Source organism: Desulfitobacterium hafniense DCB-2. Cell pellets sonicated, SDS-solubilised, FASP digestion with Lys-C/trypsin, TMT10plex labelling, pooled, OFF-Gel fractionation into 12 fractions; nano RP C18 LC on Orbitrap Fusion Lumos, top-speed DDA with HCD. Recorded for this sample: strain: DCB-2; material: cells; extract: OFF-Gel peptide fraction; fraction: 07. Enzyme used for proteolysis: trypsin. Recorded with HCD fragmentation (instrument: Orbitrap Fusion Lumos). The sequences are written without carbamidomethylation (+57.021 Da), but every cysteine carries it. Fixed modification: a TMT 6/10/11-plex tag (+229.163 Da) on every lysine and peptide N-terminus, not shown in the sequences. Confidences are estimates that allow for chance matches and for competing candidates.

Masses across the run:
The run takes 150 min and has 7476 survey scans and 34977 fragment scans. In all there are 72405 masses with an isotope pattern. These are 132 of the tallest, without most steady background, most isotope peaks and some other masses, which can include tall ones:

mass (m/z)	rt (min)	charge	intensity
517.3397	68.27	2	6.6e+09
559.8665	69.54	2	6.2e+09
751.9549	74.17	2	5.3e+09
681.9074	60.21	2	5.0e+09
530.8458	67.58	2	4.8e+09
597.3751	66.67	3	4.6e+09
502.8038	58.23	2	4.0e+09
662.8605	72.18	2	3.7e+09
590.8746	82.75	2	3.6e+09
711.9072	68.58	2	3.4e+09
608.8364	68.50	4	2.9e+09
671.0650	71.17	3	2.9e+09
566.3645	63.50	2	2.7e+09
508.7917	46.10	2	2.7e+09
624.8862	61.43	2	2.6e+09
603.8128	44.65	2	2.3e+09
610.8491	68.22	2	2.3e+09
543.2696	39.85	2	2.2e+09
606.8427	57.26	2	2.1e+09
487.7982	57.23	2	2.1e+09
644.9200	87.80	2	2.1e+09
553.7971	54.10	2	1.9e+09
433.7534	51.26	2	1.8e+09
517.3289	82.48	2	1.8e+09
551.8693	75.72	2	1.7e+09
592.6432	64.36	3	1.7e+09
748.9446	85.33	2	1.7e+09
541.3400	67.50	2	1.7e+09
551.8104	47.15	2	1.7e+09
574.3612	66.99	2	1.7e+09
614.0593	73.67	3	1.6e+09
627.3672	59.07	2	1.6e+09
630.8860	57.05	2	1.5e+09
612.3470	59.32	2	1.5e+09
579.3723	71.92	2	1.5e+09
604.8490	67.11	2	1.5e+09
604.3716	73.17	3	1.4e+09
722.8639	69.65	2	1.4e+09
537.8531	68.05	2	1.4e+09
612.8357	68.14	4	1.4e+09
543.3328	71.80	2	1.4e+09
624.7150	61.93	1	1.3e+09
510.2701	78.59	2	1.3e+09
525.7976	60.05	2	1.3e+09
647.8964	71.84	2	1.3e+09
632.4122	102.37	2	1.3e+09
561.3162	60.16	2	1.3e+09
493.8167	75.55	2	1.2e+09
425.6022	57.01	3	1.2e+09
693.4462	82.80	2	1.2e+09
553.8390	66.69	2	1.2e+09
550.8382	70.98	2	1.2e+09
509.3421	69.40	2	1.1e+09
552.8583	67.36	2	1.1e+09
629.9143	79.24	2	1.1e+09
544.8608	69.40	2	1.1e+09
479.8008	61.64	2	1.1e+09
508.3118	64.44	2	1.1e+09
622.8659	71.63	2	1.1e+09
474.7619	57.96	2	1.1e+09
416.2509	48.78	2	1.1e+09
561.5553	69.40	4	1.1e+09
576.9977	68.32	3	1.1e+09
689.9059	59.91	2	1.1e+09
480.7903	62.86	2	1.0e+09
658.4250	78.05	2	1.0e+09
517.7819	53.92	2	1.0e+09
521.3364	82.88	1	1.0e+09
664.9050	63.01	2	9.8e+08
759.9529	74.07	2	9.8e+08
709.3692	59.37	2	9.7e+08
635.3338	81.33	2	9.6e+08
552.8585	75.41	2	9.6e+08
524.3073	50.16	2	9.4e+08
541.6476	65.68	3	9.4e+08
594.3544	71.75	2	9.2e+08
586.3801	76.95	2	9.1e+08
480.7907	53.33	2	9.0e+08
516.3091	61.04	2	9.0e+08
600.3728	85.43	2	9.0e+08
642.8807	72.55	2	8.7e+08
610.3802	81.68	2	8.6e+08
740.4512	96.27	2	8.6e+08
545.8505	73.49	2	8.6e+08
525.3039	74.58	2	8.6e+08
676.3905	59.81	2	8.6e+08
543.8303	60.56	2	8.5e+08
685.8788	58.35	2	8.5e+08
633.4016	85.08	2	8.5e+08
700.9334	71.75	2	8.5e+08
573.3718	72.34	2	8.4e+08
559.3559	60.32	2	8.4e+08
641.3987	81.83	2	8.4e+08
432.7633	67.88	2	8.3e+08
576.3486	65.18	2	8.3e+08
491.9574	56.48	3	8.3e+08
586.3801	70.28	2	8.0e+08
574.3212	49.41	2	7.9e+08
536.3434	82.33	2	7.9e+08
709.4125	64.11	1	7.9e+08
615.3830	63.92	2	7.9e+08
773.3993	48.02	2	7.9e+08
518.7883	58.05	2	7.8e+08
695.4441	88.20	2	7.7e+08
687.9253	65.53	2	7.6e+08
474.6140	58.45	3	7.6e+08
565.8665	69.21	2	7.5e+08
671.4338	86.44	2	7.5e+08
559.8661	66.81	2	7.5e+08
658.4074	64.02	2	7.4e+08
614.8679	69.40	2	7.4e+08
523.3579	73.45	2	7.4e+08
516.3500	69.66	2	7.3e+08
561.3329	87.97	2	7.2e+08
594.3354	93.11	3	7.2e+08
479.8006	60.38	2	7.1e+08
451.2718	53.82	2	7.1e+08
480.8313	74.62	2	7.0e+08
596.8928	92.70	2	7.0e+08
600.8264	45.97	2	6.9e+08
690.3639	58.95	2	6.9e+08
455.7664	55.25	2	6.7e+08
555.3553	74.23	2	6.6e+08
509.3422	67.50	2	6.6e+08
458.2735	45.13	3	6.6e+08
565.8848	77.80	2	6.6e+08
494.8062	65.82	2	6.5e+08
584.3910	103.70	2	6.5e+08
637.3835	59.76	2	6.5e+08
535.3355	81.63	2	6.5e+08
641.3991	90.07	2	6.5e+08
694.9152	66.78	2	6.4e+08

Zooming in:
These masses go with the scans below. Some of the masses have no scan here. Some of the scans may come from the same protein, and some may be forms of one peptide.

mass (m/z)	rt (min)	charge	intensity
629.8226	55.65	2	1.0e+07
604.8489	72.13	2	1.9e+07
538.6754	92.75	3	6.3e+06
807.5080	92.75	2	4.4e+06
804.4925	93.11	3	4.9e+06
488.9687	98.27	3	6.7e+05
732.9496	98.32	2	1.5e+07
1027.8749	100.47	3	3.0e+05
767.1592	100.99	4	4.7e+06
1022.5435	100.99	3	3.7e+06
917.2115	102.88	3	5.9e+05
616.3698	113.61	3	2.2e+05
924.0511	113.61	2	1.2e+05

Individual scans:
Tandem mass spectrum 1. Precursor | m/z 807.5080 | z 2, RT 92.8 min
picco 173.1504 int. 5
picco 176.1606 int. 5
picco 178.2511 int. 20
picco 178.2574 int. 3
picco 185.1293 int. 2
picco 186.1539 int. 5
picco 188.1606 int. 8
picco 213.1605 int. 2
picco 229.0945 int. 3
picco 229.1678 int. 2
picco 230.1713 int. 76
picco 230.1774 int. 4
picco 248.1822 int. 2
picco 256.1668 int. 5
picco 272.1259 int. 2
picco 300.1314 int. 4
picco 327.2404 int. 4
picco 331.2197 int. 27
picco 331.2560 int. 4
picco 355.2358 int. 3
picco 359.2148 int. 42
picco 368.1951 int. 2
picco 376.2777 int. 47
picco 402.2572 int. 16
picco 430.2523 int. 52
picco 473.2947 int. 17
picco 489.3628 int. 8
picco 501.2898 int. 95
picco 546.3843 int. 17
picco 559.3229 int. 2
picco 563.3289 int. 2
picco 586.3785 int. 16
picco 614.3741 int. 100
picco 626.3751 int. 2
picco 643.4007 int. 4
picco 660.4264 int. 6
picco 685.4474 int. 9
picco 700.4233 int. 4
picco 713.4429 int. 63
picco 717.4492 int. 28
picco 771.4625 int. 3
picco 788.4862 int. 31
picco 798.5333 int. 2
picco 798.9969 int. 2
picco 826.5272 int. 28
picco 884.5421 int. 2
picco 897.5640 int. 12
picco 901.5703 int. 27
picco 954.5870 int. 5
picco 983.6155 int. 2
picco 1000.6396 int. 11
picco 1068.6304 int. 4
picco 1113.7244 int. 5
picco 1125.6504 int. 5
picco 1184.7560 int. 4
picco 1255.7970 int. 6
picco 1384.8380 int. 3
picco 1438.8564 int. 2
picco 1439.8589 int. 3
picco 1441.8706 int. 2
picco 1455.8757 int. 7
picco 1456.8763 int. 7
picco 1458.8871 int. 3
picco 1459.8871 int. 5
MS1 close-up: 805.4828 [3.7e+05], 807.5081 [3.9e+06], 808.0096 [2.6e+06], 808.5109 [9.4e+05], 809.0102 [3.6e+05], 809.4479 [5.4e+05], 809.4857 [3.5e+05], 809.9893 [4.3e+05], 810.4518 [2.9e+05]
Candidate: EAALVLAGNGIK (confidence 99%)
Source protein: Phosphoglucomutase (Dhaf_2815, B8FXC0)
Fragment assignments: b(4) = 614.37, b(3) = 501.29, intact tag = 230.17, b(5) = 713.44, b(2) = 430.25, y(1) = 376.28, b(1) = 359.21, y(6) = 788.49, b(6) = 826.53, y(5) = 717.45, a(1) = 331.22, y(7) = 901.57, a(3) = 473.29, y(3) = 546.38, a(4) = 586.38, a(2) = 402.26, b(7) = 897.56, y(8) = 1000.64, a(5) = 685.45, y(2) = 489.36, y(4) = 660.43, y(11) = 1255.80, b(10) = 1125.65, internal-AAL = 256.17, b(8) = 954.59, y(9) = 1113.72, y(10) = 1184.76, b(9) = 1068.63, internal-AGNG = 300.13, y(5)-NH3 = 700.42, y(4)-NH3 = 643.40, internal-GNG = 229.09, internal-AALV = 355.24, y(6)-NH3 = 771.46, y(8)-NH3 = 983.62, precursor-NH3++ = 799.00, a(6) = 798.53, y(7)-NH3 = 884.54, internal-AL = 185.13, internal-LV = 213.16

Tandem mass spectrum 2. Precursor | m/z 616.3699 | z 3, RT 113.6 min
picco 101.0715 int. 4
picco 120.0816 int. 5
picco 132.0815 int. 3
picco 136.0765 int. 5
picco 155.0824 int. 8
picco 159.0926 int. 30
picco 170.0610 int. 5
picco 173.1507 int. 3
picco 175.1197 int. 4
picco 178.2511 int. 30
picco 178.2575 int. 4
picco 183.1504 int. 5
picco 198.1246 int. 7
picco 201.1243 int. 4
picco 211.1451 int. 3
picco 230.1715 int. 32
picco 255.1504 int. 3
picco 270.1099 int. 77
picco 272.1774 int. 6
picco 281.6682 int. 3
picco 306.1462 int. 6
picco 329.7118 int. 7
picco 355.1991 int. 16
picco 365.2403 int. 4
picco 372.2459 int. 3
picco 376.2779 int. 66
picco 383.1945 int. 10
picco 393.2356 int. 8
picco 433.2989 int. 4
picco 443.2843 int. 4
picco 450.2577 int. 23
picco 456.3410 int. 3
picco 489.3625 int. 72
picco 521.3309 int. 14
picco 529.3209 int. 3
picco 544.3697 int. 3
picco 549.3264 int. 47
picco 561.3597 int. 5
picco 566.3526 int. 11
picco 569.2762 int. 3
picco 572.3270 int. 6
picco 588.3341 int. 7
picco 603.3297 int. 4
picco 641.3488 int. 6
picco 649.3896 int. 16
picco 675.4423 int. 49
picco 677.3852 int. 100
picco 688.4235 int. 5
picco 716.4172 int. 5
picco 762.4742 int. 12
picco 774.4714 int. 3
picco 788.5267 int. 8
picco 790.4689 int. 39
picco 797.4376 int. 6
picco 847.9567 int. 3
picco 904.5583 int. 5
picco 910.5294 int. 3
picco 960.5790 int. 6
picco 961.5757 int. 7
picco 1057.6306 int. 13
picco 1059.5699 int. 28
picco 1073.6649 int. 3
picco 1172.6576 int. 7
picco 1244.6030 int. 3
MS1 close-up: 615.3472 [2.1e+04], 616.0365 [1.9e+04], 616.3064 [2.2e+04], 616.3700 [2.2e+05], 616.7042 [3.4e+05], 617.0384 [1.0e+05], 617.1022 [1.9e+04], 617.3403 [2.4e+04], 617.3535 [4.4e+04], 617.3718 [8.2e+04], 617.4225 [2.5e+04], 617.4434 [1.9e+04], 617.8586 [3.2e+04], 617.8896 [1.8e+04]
Candidate: YGVQIPGDIWLK (confidence 99%)
Source protein: Probable D-serine dehydratase (dsdA, Q24WR0)
Fragment assignments: b(4) = 677.39, internal-PGD = 270.11, y(2) = 489.36, y(1) = 376.28, y(3) = 675.44, b(3) = 549.33, b(5) = 790.47, intact tag = 230.17, immonium W = 159.09, b(8) = 1059.57, b(2) = 450.26, a(4) = 649.39, a(3) = 521.33, y(7) = 1057.63, a(5) = 762.47, internal-IPGD = 383.19, b(1) = 393.24, internal-PG = 155.08, y(4) = 788.53, b(9) = 1172.66, y(6) isotope = 961.58, y(3)-NH3++ = 329.71, y(6) = 960.58, immonium Y = 136.08, internal-IP-CO = 183.15, a(1) = 365.24, immonium Q = 101.07, internal-IP = 211.15, internal-PGDIW = 569.28, y(7)++ = 529.32

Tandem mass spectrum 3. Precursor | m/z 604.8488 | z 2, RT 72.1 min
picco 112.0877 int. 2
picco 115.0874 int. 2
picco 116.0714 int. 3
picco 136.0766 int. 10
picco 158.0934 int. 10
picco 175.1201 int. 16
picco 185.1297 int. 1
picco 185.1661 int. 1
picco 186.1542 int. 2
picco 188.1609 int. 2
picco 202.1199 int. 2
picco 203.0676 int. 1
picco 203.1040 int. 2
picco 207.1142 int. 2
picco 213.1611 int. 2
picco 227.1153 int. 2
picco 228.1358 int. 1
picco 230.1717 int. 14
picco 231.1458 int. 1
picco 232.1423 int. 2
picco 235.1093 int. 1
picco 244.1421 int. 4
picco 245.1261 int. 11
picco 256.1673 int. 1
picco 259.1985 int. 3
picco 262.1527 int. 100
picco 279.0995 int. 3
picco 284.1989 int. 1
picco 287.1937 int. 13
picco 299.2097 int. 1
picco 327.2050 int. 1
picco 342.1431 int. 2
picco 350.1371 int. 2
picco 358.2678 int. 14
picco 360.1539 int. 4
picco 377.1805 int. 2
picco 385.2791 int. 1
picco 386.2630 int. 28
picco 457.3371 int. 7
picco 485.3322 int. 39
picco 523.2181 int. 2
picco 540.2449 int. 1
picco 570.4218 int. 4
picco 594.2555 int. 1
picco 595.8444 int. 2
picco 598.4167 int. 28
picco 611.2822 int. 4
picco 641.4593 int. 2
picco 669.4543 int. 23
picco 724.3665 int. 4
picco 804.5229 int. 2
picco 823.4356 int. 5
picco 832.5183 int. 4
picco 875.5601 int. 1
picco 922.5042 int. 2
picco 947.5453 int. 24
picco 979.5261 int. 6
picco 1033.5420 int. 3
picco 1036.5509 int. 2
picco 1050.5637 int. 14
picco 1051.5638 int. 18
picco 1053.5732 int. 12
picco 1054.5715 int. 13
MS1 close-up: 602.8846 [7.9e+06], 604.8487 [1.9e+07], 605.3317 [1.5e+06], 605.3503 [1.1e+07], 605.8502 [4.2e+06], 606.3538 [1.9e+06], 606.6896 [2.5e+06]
Candidate: GVVIAYDSR (confidence 99%)
Source protein: Phosphoglucomutase (Dhaf_2815, B8FXC0)
Fragment assignments: y(2) = 262.15, b(3) = 485.33, b(2) = 386.26, b(4) = 598.42, b(7) = 947.55, b(5) = 669.45, y(1) = 175.12, a(2) = 358.27, intact tag = 230.17, b(1) = 287.19, y(2)-NH3 = 245.13, immonium Y = 136.08, y(1)-NH3 = 158.09, a(3) = 457.34, y(7) = 823.44, a(4) = 570.42, y(6) = 724.37, y(5) = 611.28, y(2)-H2O = 244.14, y(3)-NH3 = 360.15, b(6) = 832.52, a(1) = 259.20, internal-YD = 279.10, y(8) = 922.50, y(4)-NH3 = 523.22, immonium R-NH3 = 112.09, internal-AY-CO = 207.11, a(5) = 641.46, precursor-H2O++ = 595.84, internal-AYD = 350.14, y(3) = 377.18, internal-VI = 213.16, a(6) = 804.52, internal-AY = 235.11, internal-VI-CO = 185.17, y(5)-NH3 = 594.26, y(4) = 540.24, internal-VIA = 284.20, internal-IA = 185.13, internal-DS = 203.07

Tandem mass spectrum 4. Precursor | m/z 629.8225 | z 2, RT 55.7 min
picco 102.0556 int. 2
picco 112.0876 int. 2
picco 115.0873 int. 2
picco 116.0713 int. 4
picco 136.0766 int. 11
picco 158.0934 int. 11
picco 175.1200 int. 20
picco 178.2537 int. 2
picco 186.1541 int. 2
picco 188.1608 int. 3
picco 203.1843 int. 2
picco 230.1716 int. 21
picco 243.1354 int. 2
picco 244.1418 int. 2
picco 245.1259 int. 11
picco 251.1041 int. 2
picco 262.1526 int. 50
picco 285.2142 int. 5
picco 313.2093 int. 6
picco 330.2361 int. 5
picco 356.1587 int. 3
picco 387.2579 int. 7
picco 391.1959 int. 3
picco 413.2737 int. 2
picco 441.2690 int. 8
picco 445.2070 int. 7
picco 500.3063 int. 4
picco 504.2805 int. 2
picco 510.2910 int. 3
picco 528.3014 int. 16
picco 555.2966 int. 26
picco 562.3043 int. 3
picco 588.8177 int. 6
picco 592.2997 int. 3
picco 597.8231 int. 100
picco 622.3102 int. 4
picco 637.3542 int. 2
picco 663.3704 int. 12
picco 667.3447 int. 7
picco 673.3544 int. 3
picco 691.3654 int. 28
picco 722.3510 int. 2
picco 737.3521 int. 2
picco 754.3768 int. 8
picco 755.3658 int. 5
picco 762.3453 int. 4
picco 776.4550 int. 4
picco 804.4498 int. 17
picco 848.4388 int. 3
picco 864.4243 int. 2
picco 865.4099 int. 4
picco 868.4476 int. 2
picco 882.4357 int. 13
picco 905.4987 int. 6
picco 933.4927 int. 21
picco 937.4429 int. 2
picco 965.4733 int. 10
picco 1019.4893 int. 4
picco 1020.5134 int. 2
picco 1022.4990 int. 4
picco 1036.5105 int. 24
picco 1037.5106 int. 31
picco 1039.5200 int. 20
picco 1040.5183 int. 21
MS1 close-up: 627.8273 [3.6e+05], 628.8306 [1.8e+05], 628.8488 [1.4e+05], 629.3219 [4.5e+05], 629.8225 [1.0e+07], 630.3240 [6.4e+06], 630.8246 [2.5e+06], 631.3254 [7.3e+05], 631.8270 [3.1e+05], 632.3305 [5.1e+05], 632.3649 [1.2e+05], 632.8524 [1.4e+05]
Candidate: M[Oxidation]QSYLESR (confidence 99%)
Source protein: Probable D-serine dehydratase (dsdA, Q24WR0)
Fragment assignments: precursor-CH4SO++ = 597.82, y(2) = 262.15, b(4)-CH4SO = 691.37, intact tag = 230.17, b(6)-CH4SO = 933.49, y(1) = 175.12, b(5)-CH4SO = 804.45, b(3)-CH4SO = 528.30, y(7) = 882.44, y(1)-NH3 = 158.09, y(2)-NH3 = 245.13, immonium Y = 136.08, y(6) = 754.38, b(2)-CH4SO = 441.27, y(5) = 667.34, b(4) = 755.37, y(7)-NH3 = 865.41, b(3) = 592.30, y(3) = 391.20, y(4) = 504.28, y(7)-H2O = 864.42, immonium R-NH3 = 112.09, immonium E = 102.06, b(5) = 868.45, b(4)-H2O = 737.35, y(2)-H2O = 244.14

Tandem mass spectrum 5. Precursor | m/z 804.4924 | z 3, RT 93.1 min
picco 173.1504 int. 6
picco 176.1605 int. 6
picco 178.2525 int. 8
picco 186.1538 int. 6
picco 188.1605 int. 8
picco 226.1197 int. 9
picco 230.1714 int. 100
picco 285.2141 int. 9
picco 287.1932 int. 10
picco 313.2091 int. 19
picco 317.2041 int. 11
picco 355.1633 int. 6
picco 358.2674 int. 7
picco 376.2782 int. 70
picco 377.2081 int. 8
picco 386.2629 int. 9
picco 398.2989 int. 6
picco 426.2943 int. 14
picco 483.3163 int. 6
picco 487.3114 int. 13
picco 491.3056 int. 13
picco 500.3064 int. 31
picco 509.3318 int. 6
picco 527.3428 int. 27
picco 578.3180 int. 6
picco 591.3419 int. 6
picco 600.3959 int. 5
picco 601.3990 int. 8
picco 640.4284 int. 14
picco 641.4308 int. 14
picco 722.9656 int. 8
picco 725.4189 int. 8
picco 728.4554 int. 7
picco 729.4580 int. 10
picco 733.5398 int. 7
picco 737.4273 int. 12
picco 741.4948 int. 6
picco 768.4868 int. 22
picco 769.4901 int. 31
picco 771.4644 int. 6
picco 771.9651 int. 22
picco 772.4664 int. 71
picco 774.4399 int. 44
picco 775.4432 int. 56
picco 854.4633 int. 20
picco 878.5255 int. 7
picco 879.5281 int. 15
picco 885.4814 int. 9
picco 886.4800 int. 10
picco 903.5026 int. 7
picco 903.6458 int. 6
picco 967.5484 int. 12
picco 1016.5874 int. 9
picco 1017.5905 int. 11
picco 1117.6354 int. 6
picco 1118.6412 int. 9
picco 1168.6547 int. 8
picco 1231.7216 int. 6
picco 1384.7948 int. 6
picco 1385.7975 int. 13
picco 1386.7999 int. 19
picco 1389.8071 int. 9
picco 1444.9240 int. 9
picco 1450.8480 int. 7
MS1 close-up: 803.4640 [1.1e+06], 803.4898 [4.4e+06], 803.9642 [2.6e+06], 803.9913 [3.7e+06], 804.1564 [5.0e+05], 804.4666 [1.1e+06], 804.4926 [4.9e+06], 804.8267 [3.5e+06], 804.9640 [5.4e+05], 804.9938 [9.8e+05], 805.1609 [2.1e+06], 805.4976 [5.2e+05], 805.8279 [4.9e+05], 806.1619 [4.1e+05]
Candidate: GVNPQELPTTLEAVKK (confidence 99%)
Source protein: Phosphoglucomutase (Dhaf_2815, B8FXC0)
Fragment assignments: intact tag = 230.17, y(1) = 376.28, b(3) = 500.31, b(6) = 854.46, b(7) = 967.55, b(1) = 287.19, b(2) = 386.26, y(9) = 1444.92, b(5) = 725.42, y(9)++ = 722.97, a(2) = 358.27, y(2) = 733.54, internal-PQE = 355.16, y(4) = 903.65

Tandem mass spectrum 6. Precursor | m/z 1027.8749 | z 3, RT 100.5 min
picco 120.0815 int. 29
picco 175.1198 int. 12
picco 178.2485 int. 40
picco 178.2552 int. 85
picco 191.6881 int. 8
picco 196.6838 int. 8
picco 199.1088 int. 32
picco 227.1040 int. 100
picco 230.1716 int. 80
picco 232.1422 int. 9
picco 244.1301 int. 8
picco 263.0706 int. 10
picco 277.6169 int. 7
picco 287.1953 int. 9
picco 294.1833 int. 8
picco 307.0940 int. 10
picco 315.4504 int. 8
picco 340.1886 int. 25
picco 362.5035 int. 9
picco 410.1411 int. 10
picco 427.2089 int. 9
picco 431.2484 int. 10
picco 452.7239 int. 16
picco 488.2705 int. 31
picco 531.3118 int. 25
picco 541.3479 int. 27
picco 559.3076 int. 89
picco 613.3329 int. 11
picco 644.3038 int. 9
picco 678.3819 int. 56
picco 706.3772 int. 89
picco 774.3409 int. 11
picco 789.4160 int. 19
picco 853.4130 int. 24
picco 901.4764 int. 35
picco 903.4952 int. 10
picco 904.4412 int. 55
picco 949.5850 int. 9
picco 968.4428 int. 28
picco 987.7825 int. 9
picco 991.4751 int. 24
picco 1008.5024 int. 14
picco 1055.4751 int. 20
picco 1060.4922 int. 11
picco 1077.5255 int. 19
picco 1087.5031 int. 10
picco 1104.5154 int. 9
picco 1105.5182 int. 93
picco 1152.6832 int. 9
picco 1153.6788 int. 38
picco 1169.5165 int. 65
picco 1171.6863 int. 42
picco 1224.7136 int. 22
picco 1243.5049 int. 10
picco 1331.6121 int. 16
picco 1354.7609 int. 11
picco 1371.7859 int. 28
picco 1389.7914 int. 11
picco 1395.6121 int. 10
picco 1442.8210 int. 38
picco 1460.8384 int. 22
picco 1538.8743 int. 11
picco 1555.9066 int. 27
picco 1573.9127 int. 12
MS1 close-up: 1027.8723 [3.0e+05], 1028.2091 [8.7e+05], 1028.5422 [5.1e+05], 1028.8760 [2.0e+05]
Candidate: GGSGAFM[Oxidation]DSNPEIIAFAP[Oxidation]CKPVLGR (confidence 70%)
Source protein: Beta-lactamase domain protein (Dhaf_0271, B8G0S0), if the peptide is right
Fragment assignments: b(10)-CH4SO = 1105.52, b(5) = 559.31, b(6) = 706.38, intact tag = 230.17, b(10) = 1169.52, a(6) = 678.38, b(8)-CH4SO = 904.44, y(8) = 1171.69, b(4) = 488.27, immonium F = 120.08, b(8) = 968.44, y(5) = 541.35, internal-PEI = 340.19, a(5) = 531.31, b(7) = 853.41, b(9)-CH4SO = 991.48, y(11) = 1460.84, b(9) = 1055.48, b(7)-CH4SO = 789.42, b(12)-CH4SO = 1331.61, y(12) = 1573.91, y(1) = 175.12, y(10) = 1389.79, internal-FM[Oxidation]D = 410.14, b(3) = 431.25, b(12) = 1395.61, y(2) = 232.14, b(1) = 287.20

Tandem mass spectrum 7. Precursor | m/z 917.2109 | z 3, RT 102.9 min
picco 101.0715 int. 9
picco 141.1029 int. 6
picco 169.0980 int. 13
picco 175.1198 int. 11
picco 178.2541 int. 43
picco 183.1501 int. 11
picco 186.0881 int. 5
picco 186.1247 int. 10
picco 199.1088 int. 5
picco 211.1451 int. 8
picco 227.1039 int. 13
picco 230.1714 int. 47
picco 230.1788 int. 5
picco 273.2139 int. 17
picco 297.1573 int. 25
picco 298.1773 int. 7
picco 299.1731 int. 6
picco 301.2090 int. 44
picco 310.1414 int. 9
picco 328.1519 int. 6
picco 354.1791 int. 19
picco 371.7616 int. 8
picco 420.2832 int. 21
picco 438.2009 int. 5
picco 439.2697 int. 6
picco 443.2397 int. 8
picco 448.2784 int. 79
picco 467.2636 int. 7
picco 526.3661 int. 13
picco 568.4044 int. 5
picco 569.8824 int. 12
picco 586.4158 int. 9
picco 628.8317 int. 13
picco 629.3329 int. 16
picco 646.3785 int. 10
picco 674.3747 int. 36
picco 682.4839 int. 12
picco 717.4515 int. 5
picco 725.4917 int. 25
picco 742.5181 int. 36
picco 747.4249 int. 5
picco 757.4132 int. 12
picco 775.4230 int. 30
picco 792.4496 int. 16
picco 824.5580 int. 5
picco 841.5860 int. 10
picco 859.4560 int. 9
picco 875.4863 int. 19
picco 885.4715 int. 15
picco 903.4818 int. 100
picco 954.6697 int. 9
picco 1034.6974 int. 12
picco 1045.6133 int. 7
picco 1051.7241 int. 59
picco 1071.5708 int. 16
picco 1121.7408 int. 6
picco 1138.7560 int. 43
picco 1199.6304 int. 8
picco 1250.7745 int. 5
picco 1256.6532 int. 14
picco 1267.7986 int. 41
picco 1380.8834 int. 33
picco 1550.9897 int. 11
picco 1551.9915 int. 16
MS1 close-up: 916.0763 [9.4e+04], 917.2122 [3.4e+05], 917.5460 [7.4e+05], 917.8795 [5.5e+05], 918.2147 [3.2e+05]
Candidate: AFPETQPAQGLIESPIVPIKR (confidence 99%)
Source protein: Probable D-serine dehydratase (dsdA, Q24WR0)
Fragment assignments: b(6) = 903.48, b(2) = 448.28, y(7) = 1051.72, intact tag = 230.17, b(1) = 301.21, y(8) = 1138.76, y(9) = 1267.80, b(4) = 674.37, y(4) = 742.52, y(10) = 1380.88, b(5) = 775.42, y(4)-NH3 = 725.49, internal-QPA = 297.16, a(2) = 420.28, internal-PAQG = 354.18, a(6) = 875.49, a(1) = 273.21, y(12) isotope = 1551.99, b(8) = 1071.57, b(6)-H2O = 885.47, b(10) = 1256.65, y(7)++ = 526.37, internal-PA = 169.10, internal-PE = 227.10, b(5)-H2O = 757.41, y(7)-NH3 = 1034.70, y(8)++ = 569.88, y(1) = 175.12, internal-PI-CO = 183.15, y(12) = 1550.99, y(5) = 841.59, a(4) = 646.38, y(6) = 954.67, internal-PET-H2O = 310.14, immonium Q = 101.07, internal-PI = 211.15, b(9) = 1199.63, y(4)++ = 371.76, internal-SPI = 298.18, internal-PAQGL = 467.26, internal-QGL = 299.17, internal-PET = 328.15, internal-PA-CO = 141.10, internal-PE-CO = 199.11, a(5) = 747.42, internal-QG = 186.09, y(5)-NH3 = 824.56, internal-PIK = 568.40, y(9)-NH3 = 1250.77

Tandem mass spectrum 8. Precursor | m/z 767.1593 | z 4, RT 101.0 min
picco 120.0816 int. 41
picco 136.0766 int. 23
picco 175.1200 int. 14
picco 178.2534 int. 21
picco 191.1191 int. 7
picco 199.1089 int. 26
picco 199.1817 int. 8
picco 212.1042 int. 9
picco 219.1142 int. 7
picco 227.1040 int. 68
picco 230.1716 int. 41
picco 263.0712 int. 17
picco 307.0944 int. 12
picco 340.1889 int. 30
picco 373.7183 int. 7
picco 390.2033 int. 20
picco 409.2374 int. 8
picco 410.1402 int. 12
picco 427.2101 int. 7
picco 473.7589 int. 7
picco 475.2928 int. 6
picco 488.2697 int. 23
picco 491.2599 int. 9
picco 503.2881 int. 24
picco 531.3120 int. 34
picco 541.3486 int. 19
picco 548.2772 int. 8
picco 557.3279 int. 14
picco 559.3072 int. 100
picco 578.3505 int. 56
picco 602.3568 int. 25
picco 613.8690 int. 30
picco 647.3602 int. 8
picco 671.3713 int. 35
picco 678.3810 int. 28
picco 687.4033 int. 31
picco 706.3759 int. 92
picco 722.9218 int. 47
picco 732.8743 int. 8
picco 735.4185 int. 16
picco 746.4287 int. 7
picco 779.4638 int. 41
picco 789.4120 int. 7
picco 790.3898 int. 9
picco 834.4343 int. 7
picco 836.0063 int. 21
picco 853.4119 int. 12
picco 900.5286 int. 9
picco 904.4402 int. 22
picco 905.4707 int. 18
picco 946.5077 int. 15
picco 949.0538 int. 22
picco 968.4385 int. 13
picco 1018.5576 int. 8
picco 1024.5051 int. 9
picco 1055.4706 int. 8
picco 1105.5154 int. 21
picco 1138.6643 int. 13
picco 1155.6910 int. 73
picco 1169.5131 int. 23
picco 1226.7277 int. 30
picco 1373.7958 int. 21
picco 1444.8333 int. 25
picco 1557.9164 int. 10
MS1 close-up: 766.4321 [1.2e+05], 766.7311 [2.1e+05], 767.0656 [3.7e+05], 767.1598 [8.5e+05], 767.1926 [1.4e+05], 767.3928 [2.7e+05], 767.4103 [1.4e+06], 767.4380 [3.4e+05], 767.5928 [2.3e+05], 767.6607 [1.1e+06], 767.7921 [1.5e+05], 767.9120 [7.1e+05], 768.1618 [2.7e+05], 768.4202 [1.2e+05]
Candidate: GGSGAFM[Oxidation]DSNPEIIAFAPCKPVLGR (confidence 99%)
Source protein: Beta-lactamase domain protein (Dhaf_0271, B8G0S0)
Fragment assignments: b(5) = 559.31, b(6) = 706.38, y(8) = 1155.69, internal-PE = 227.10, y(8)++ = 578.35, y(11)++ = 722.92, immonium F = 120.08, intact tag = 230.17, y(12)++ = 779.46, a(5) = 531.31, y(10)++ = 687.40, y(9)++ = 613.87, internal-PEI = 340.19, y(9) = 1226.73, a(6) = 678.38, internal-PE-CO = 199.11, y(11) = 1444.83, b(10) = 1169.51, b(4) = 488.27, y(15)++ = 949.05, b(8)-CH4SO = 904.44, b(10)-CH4SO = 1105.52, y(10) = 1373.80, y(13)++ = 836.01, y(5) = 541.35, internal-M[Oxidation]D = 263.07, y(1) = 175.12, y(8)-NH3 = 1138.66, b(8) = 968.44, b(7) = 853.41, internal-FM[Oxidation]D = 410.14, y(12) = 1557.92, y(14)++ = 900.53, internal-NP = 212.10, b(9) = 1055.47, b(7)-CH4SO = 789.41, internal-AF-CO = 191.12, internal-AF = 219.11

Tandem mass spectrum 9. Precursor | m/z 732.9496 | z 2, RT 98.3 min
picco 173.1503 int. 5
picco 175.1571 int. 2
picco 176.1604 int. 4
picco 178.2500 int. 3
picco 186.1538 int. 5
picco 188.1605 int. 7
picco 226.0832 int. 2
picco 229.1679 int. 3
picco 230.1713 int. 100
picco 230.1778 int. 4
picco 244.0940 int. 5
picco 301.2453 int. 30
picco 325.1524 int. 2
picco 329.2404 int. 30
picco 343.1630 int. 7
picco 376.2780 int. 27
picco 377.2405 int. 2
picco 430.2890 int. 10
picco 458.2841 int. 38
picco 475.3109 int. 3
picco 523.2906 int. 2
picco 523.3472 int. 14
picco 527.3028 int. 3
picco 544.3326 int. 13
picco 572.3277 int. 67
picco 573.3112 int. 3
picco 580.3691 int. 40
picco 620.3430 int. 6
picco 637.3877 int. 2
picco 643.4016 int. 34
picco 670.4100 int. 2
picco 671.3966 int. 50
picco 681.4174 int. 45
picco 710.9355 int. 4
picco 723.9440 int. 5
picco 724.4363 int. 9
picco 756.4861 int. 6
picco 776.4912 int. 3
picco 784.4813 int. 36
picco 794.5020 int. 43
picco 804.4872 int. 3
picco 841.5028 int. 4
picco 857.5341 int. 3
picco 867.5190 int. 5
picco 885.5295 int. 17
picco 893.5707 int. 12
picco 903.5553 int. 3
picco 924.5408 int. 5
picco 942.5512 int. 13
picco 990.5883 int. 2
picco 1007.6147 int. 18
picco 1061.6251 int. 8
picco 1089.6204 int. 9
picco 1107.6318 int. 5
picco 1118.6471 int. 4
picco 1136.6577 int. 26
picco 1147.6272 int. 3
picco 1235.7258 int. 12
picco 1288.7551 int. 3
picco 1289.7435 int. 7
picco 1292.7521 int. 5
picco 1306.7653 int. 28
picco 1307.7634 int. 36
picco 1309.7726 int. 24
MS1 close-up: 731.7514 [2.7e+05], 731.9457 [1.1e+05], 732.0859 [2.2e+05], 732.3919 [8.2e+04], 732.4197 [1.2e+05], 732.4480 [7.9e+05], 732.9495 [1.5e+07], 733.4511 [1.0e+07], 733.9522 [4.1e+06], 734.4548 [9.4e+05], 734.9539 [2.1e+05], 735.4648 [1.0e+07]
Candidate: VENVLTGFK (confidence 99%)
Source protein: Phosphoglucomutase (Dhaf_2815, B8FXC0)
Fragment assignments: intact tag = 230.17, b(3) = 572.33, b(4) = 671.40, y(4) = 681.42, y(5) = 794.50, y(3) = 580.37, b(2) = 458.28, b(5) = 784.48, a(4) = 643.40, a(1) = 301.25, b(1) = 329.24, y(1) = 376.28, y(8) = 1136.66, y(7) = 1007.61, b(6) = 885.53, y(2) = 523.35, b(7) = 942.55, a(3) = 544.33, y(6) = 893.57, a(2) = 430.29, b(8) = 1089.62, precursor-NH3++ = 724.44, a(8) = 1061.63, internal-ENV = 343.16, a(5) = 756.49, b(6)-H2O = 867.52, internal-EN = 244.09, precursor-H2O++ = 723.94, b(7)-H2O = 924.54, y(8)-H2O = 1118.65, a(6) = 857.53, y(5)-H2O = 776.49, y(7)-NH3 = 990.59, internal-ENV-H2O = 325.15, internal-EN-H2O = 226.08

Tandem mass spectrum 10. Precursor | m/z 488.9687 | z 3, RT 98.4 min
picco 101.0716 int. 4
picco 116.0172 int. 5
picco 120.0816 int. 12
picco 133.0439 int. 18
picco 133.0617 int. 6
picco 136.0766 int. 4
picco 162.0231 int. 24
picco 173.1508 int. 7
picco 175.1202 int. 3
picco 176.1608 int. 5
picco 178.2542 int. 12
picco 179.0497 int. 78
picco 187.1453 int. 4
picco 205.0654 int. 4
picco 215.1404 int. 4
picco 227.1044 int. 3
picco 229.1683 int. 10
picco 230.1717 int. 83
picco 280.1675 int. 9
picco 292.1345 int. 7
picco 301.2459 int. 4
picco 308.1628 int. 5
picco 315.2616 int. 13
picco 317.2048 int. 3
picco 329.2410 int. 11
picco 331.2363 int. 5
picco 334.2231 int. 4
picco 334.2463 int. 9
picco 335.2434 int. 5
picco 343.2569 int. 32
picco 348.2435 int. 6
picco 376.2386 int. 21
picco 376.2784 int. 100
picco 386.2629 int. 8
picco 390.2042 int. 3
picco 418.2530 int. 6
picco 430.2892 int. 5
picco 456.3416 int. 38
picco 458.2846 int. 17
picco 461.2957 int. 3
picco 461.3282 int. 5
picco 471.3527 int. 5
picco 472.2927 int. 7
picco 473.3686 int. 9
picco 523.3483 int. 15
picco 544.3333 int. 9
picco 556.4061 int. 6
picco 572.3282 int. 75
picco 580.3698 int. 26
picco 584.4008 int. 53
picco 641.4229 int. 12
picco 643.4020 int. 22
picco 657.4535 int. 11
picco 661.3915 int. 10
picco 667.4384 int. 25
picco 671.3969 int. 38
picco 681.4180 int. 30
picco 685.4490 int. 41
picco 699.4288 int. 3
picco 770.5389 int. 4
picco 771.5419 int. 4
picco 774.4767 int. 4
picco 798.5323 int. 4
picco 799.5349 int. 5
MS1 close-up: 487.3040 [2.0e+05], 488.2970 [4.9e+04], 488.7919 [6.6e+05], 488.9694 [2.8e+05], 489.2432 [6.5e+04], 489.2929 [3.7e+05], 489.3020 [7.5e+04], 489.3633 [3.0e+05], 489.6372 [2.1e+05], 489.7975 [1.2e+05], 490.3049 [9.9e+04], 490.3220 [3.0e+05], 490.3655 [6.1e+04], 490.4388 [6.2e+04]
The same neutral mass as scan 9, at another charge and at about the same time. Recurring here: that scan's b(1), b(2), b(3), b(4), y(1), y(2), y(3) and y(4).
Candidate: VENVLTGFK (confidence 99%)
Source protein: Phosphoglucomutase (Dhaf_2815, B8FXC0)
Fragment assignments: y(1) = 376.28, intact tag = 230.17, b(3) = 572.33, b(4) = 671.40, y(4) = 681.42, y(3) = 580.37, a(4) = 643.40, b(2) = 458.28, y(2) = 523.35, immonium F = 120.08, b(1) = 329.24, a(3) = 544.33, a(2) = 430.29, a(1) = 301.25

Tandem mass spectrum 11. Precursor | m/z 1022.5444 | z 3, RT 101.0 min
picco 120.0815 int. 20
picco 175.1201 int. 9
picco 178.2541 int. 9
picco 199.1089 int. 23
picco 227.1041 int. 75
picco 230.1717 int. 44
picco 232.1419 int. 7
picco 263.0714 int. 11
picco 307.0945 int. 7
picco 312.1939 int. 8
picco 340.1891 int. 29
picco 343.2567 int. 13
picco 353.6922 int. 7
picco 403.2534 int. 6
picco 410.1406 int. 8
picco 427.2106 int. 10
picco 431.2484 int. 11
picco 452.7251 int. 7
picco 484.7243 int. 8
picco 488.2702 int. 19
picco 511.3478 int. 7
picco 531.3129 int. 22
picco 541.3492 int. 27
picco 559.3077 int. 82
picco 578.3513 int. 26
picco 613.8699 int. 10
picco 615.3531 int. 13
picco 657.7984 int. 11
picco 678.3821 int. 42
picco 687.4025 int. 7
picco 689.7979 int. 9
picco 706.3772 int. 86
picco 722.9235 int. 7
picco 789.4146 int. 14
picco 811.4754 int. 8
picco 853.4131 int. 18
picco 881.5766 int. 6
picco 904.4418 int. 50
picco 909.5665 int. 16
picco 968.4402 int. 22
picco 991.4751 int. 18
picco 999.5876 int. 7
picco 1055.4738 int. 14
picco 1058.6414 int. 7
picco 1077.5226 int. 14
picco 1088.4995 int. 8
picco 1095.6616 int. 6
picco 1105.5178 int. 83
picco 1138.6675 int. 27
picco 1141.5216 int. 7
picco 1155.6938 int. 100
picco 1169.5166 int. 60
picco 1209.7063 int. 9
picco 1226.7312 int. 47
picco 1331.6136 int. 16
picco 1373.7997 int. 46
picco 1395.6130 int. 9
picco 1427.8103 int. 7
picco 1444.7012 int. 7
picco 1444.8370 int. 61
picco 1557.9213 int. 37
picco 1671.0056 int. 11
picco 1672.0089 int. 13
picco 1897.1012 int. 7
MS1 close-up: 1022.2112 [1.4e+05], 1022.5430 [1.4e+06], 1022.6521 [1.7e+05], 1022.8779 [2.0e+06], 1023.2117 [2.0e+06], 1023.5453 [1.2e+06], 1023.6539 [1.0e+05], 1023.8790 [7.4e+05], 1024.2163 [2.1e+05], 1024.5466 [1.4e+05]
The same neutral mass as scan 8, at another charge and at about the same time. The peaks in common include scan 8's y(8)++, y(9), y(9)++, y(10), y(10)++, y(11), y(11)++ and y(12).
Candidate: GGSGAFM[Oxidation]DSNPEIIAFAPCKPVLGR (confidence 99%)
Source protein: Beta-lactamase domain protein (Dhaf_0271, B8G0S0)
Fragment assignments: y(8) = 1155.69, b(6) = 706.38, b(10)-CH4SO = 1105.52, b(5) = 559.31, internal-PE = 227.10, y(11) = 1444.84, b(10) = 1169.52, b(8)-CH4SO = 904.44, y(9) = 1226.73, y(10) = 1373.80, intact tag = 230.17, a(6) = 678.38, y(12) = 1557.92, internal-PEI = 340.19, y(5) = 541.35, y(8)-NH3 = 1138.67, y(8)++ = 578.35, internal-PE-CO = 199.11, b(8) = 968.44, a(5) = 531.31, immonium F = 120.08, b(4) = 488.27, b(7) = 853.41, b(9)-CH4SO = 991.48, b(12)-CH4SO = 1331.61, b(9) = 1055.47, b(7)-CH4SO = 789.41, internal-PCK = 615.35, y(13) isotope = 1672.01, internal-M[Oxidation]D = 263.07, y(13) = 1671.01, b(3) = 431.25, y(9)++ = 613.87, y(1) = 175.12, b(12) = 1395.61, y(9)-NH3 = 1209.71, internal-PCKPV = 811.48, internal-FM[Oxidation]D = 410.14, y(2) = 232.14, y(11)-NH3 = 1427.81, y(7) = 1058.64, y(15) = 1897.10, a(10) = 1141.52, y(10)++ = 687.40, b(13)-CH4SO = 1444.70, y(11)++ = 722.92, y(6)-NH3 = 881.58, a(3) = 403.25

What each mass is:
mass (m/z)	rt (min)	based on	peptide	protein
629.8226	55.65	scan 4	M[Oxidation]QSYLESR	dsdA
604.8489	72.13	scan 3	GVVIAYDSR	Phosphoglucomutase (B8FXC0)
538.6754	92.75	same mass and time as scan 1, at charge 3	EAALVLAGNGIK	Phosphoglucomutase (B8FXC0)
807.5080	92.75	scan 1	EAALVLAGNGIK	Phosphoglucomutase (B8FXC0)
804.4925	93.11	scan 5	GVNPQELPTTLEAVKK	Phosphoglucomutase (B8FXC0)
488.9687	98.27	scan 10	VENVLTGFK	Phosphoglucomutase (B8FXC0)
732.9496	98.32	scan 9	VENVLTGFK	Phosphoglucomutase (B8FXC0)
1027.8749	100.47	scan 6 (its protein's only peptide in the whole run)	GGSGAFM[Oxidation]DSNPEIIAFAP[Oxidation]CKPVLGR (uncertain)	Beta-lactamase domain protein (B8G0S0), if the peptide is right (rests on one peptide)
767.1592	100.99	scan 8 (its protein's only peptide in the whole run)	GGSGAFM[Oxidation]DSNPEIIAFAPCKPVLGR	Beta-lactamase domain protein (B8G0S0) (rests on one peptide)
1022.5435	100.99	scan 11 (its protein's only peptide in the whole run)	GGSGAFM[Oxidation]DSNPEIIAFAPCKPVLGR	Beta-lactamase domain protein (B8G0S0) (rests on one peptide)
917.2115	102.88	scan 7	AFPETQPAQGLIESPIVPIKR	dsdA
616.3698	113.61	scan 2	YGVQIPGDIWLK	dsdA
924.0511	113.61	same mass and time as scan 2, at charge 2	YGVQIPGDIWLK	dsdA

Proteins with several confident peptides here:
- Scans 1, 3, 5, 9 and 10: 4 peptides of Phosphoglucomutase (Dhaf_2815, B8FXC0). These scans cover residues 85-93, 102-113, 372-380 and 552-567 of its 575 residues.
- Scans 2, 4 and 7: 3 peptides of Probable D-serine dehydratase (dsdA, Q24WR0). These scans cover residues 66-106 of its 444 residues.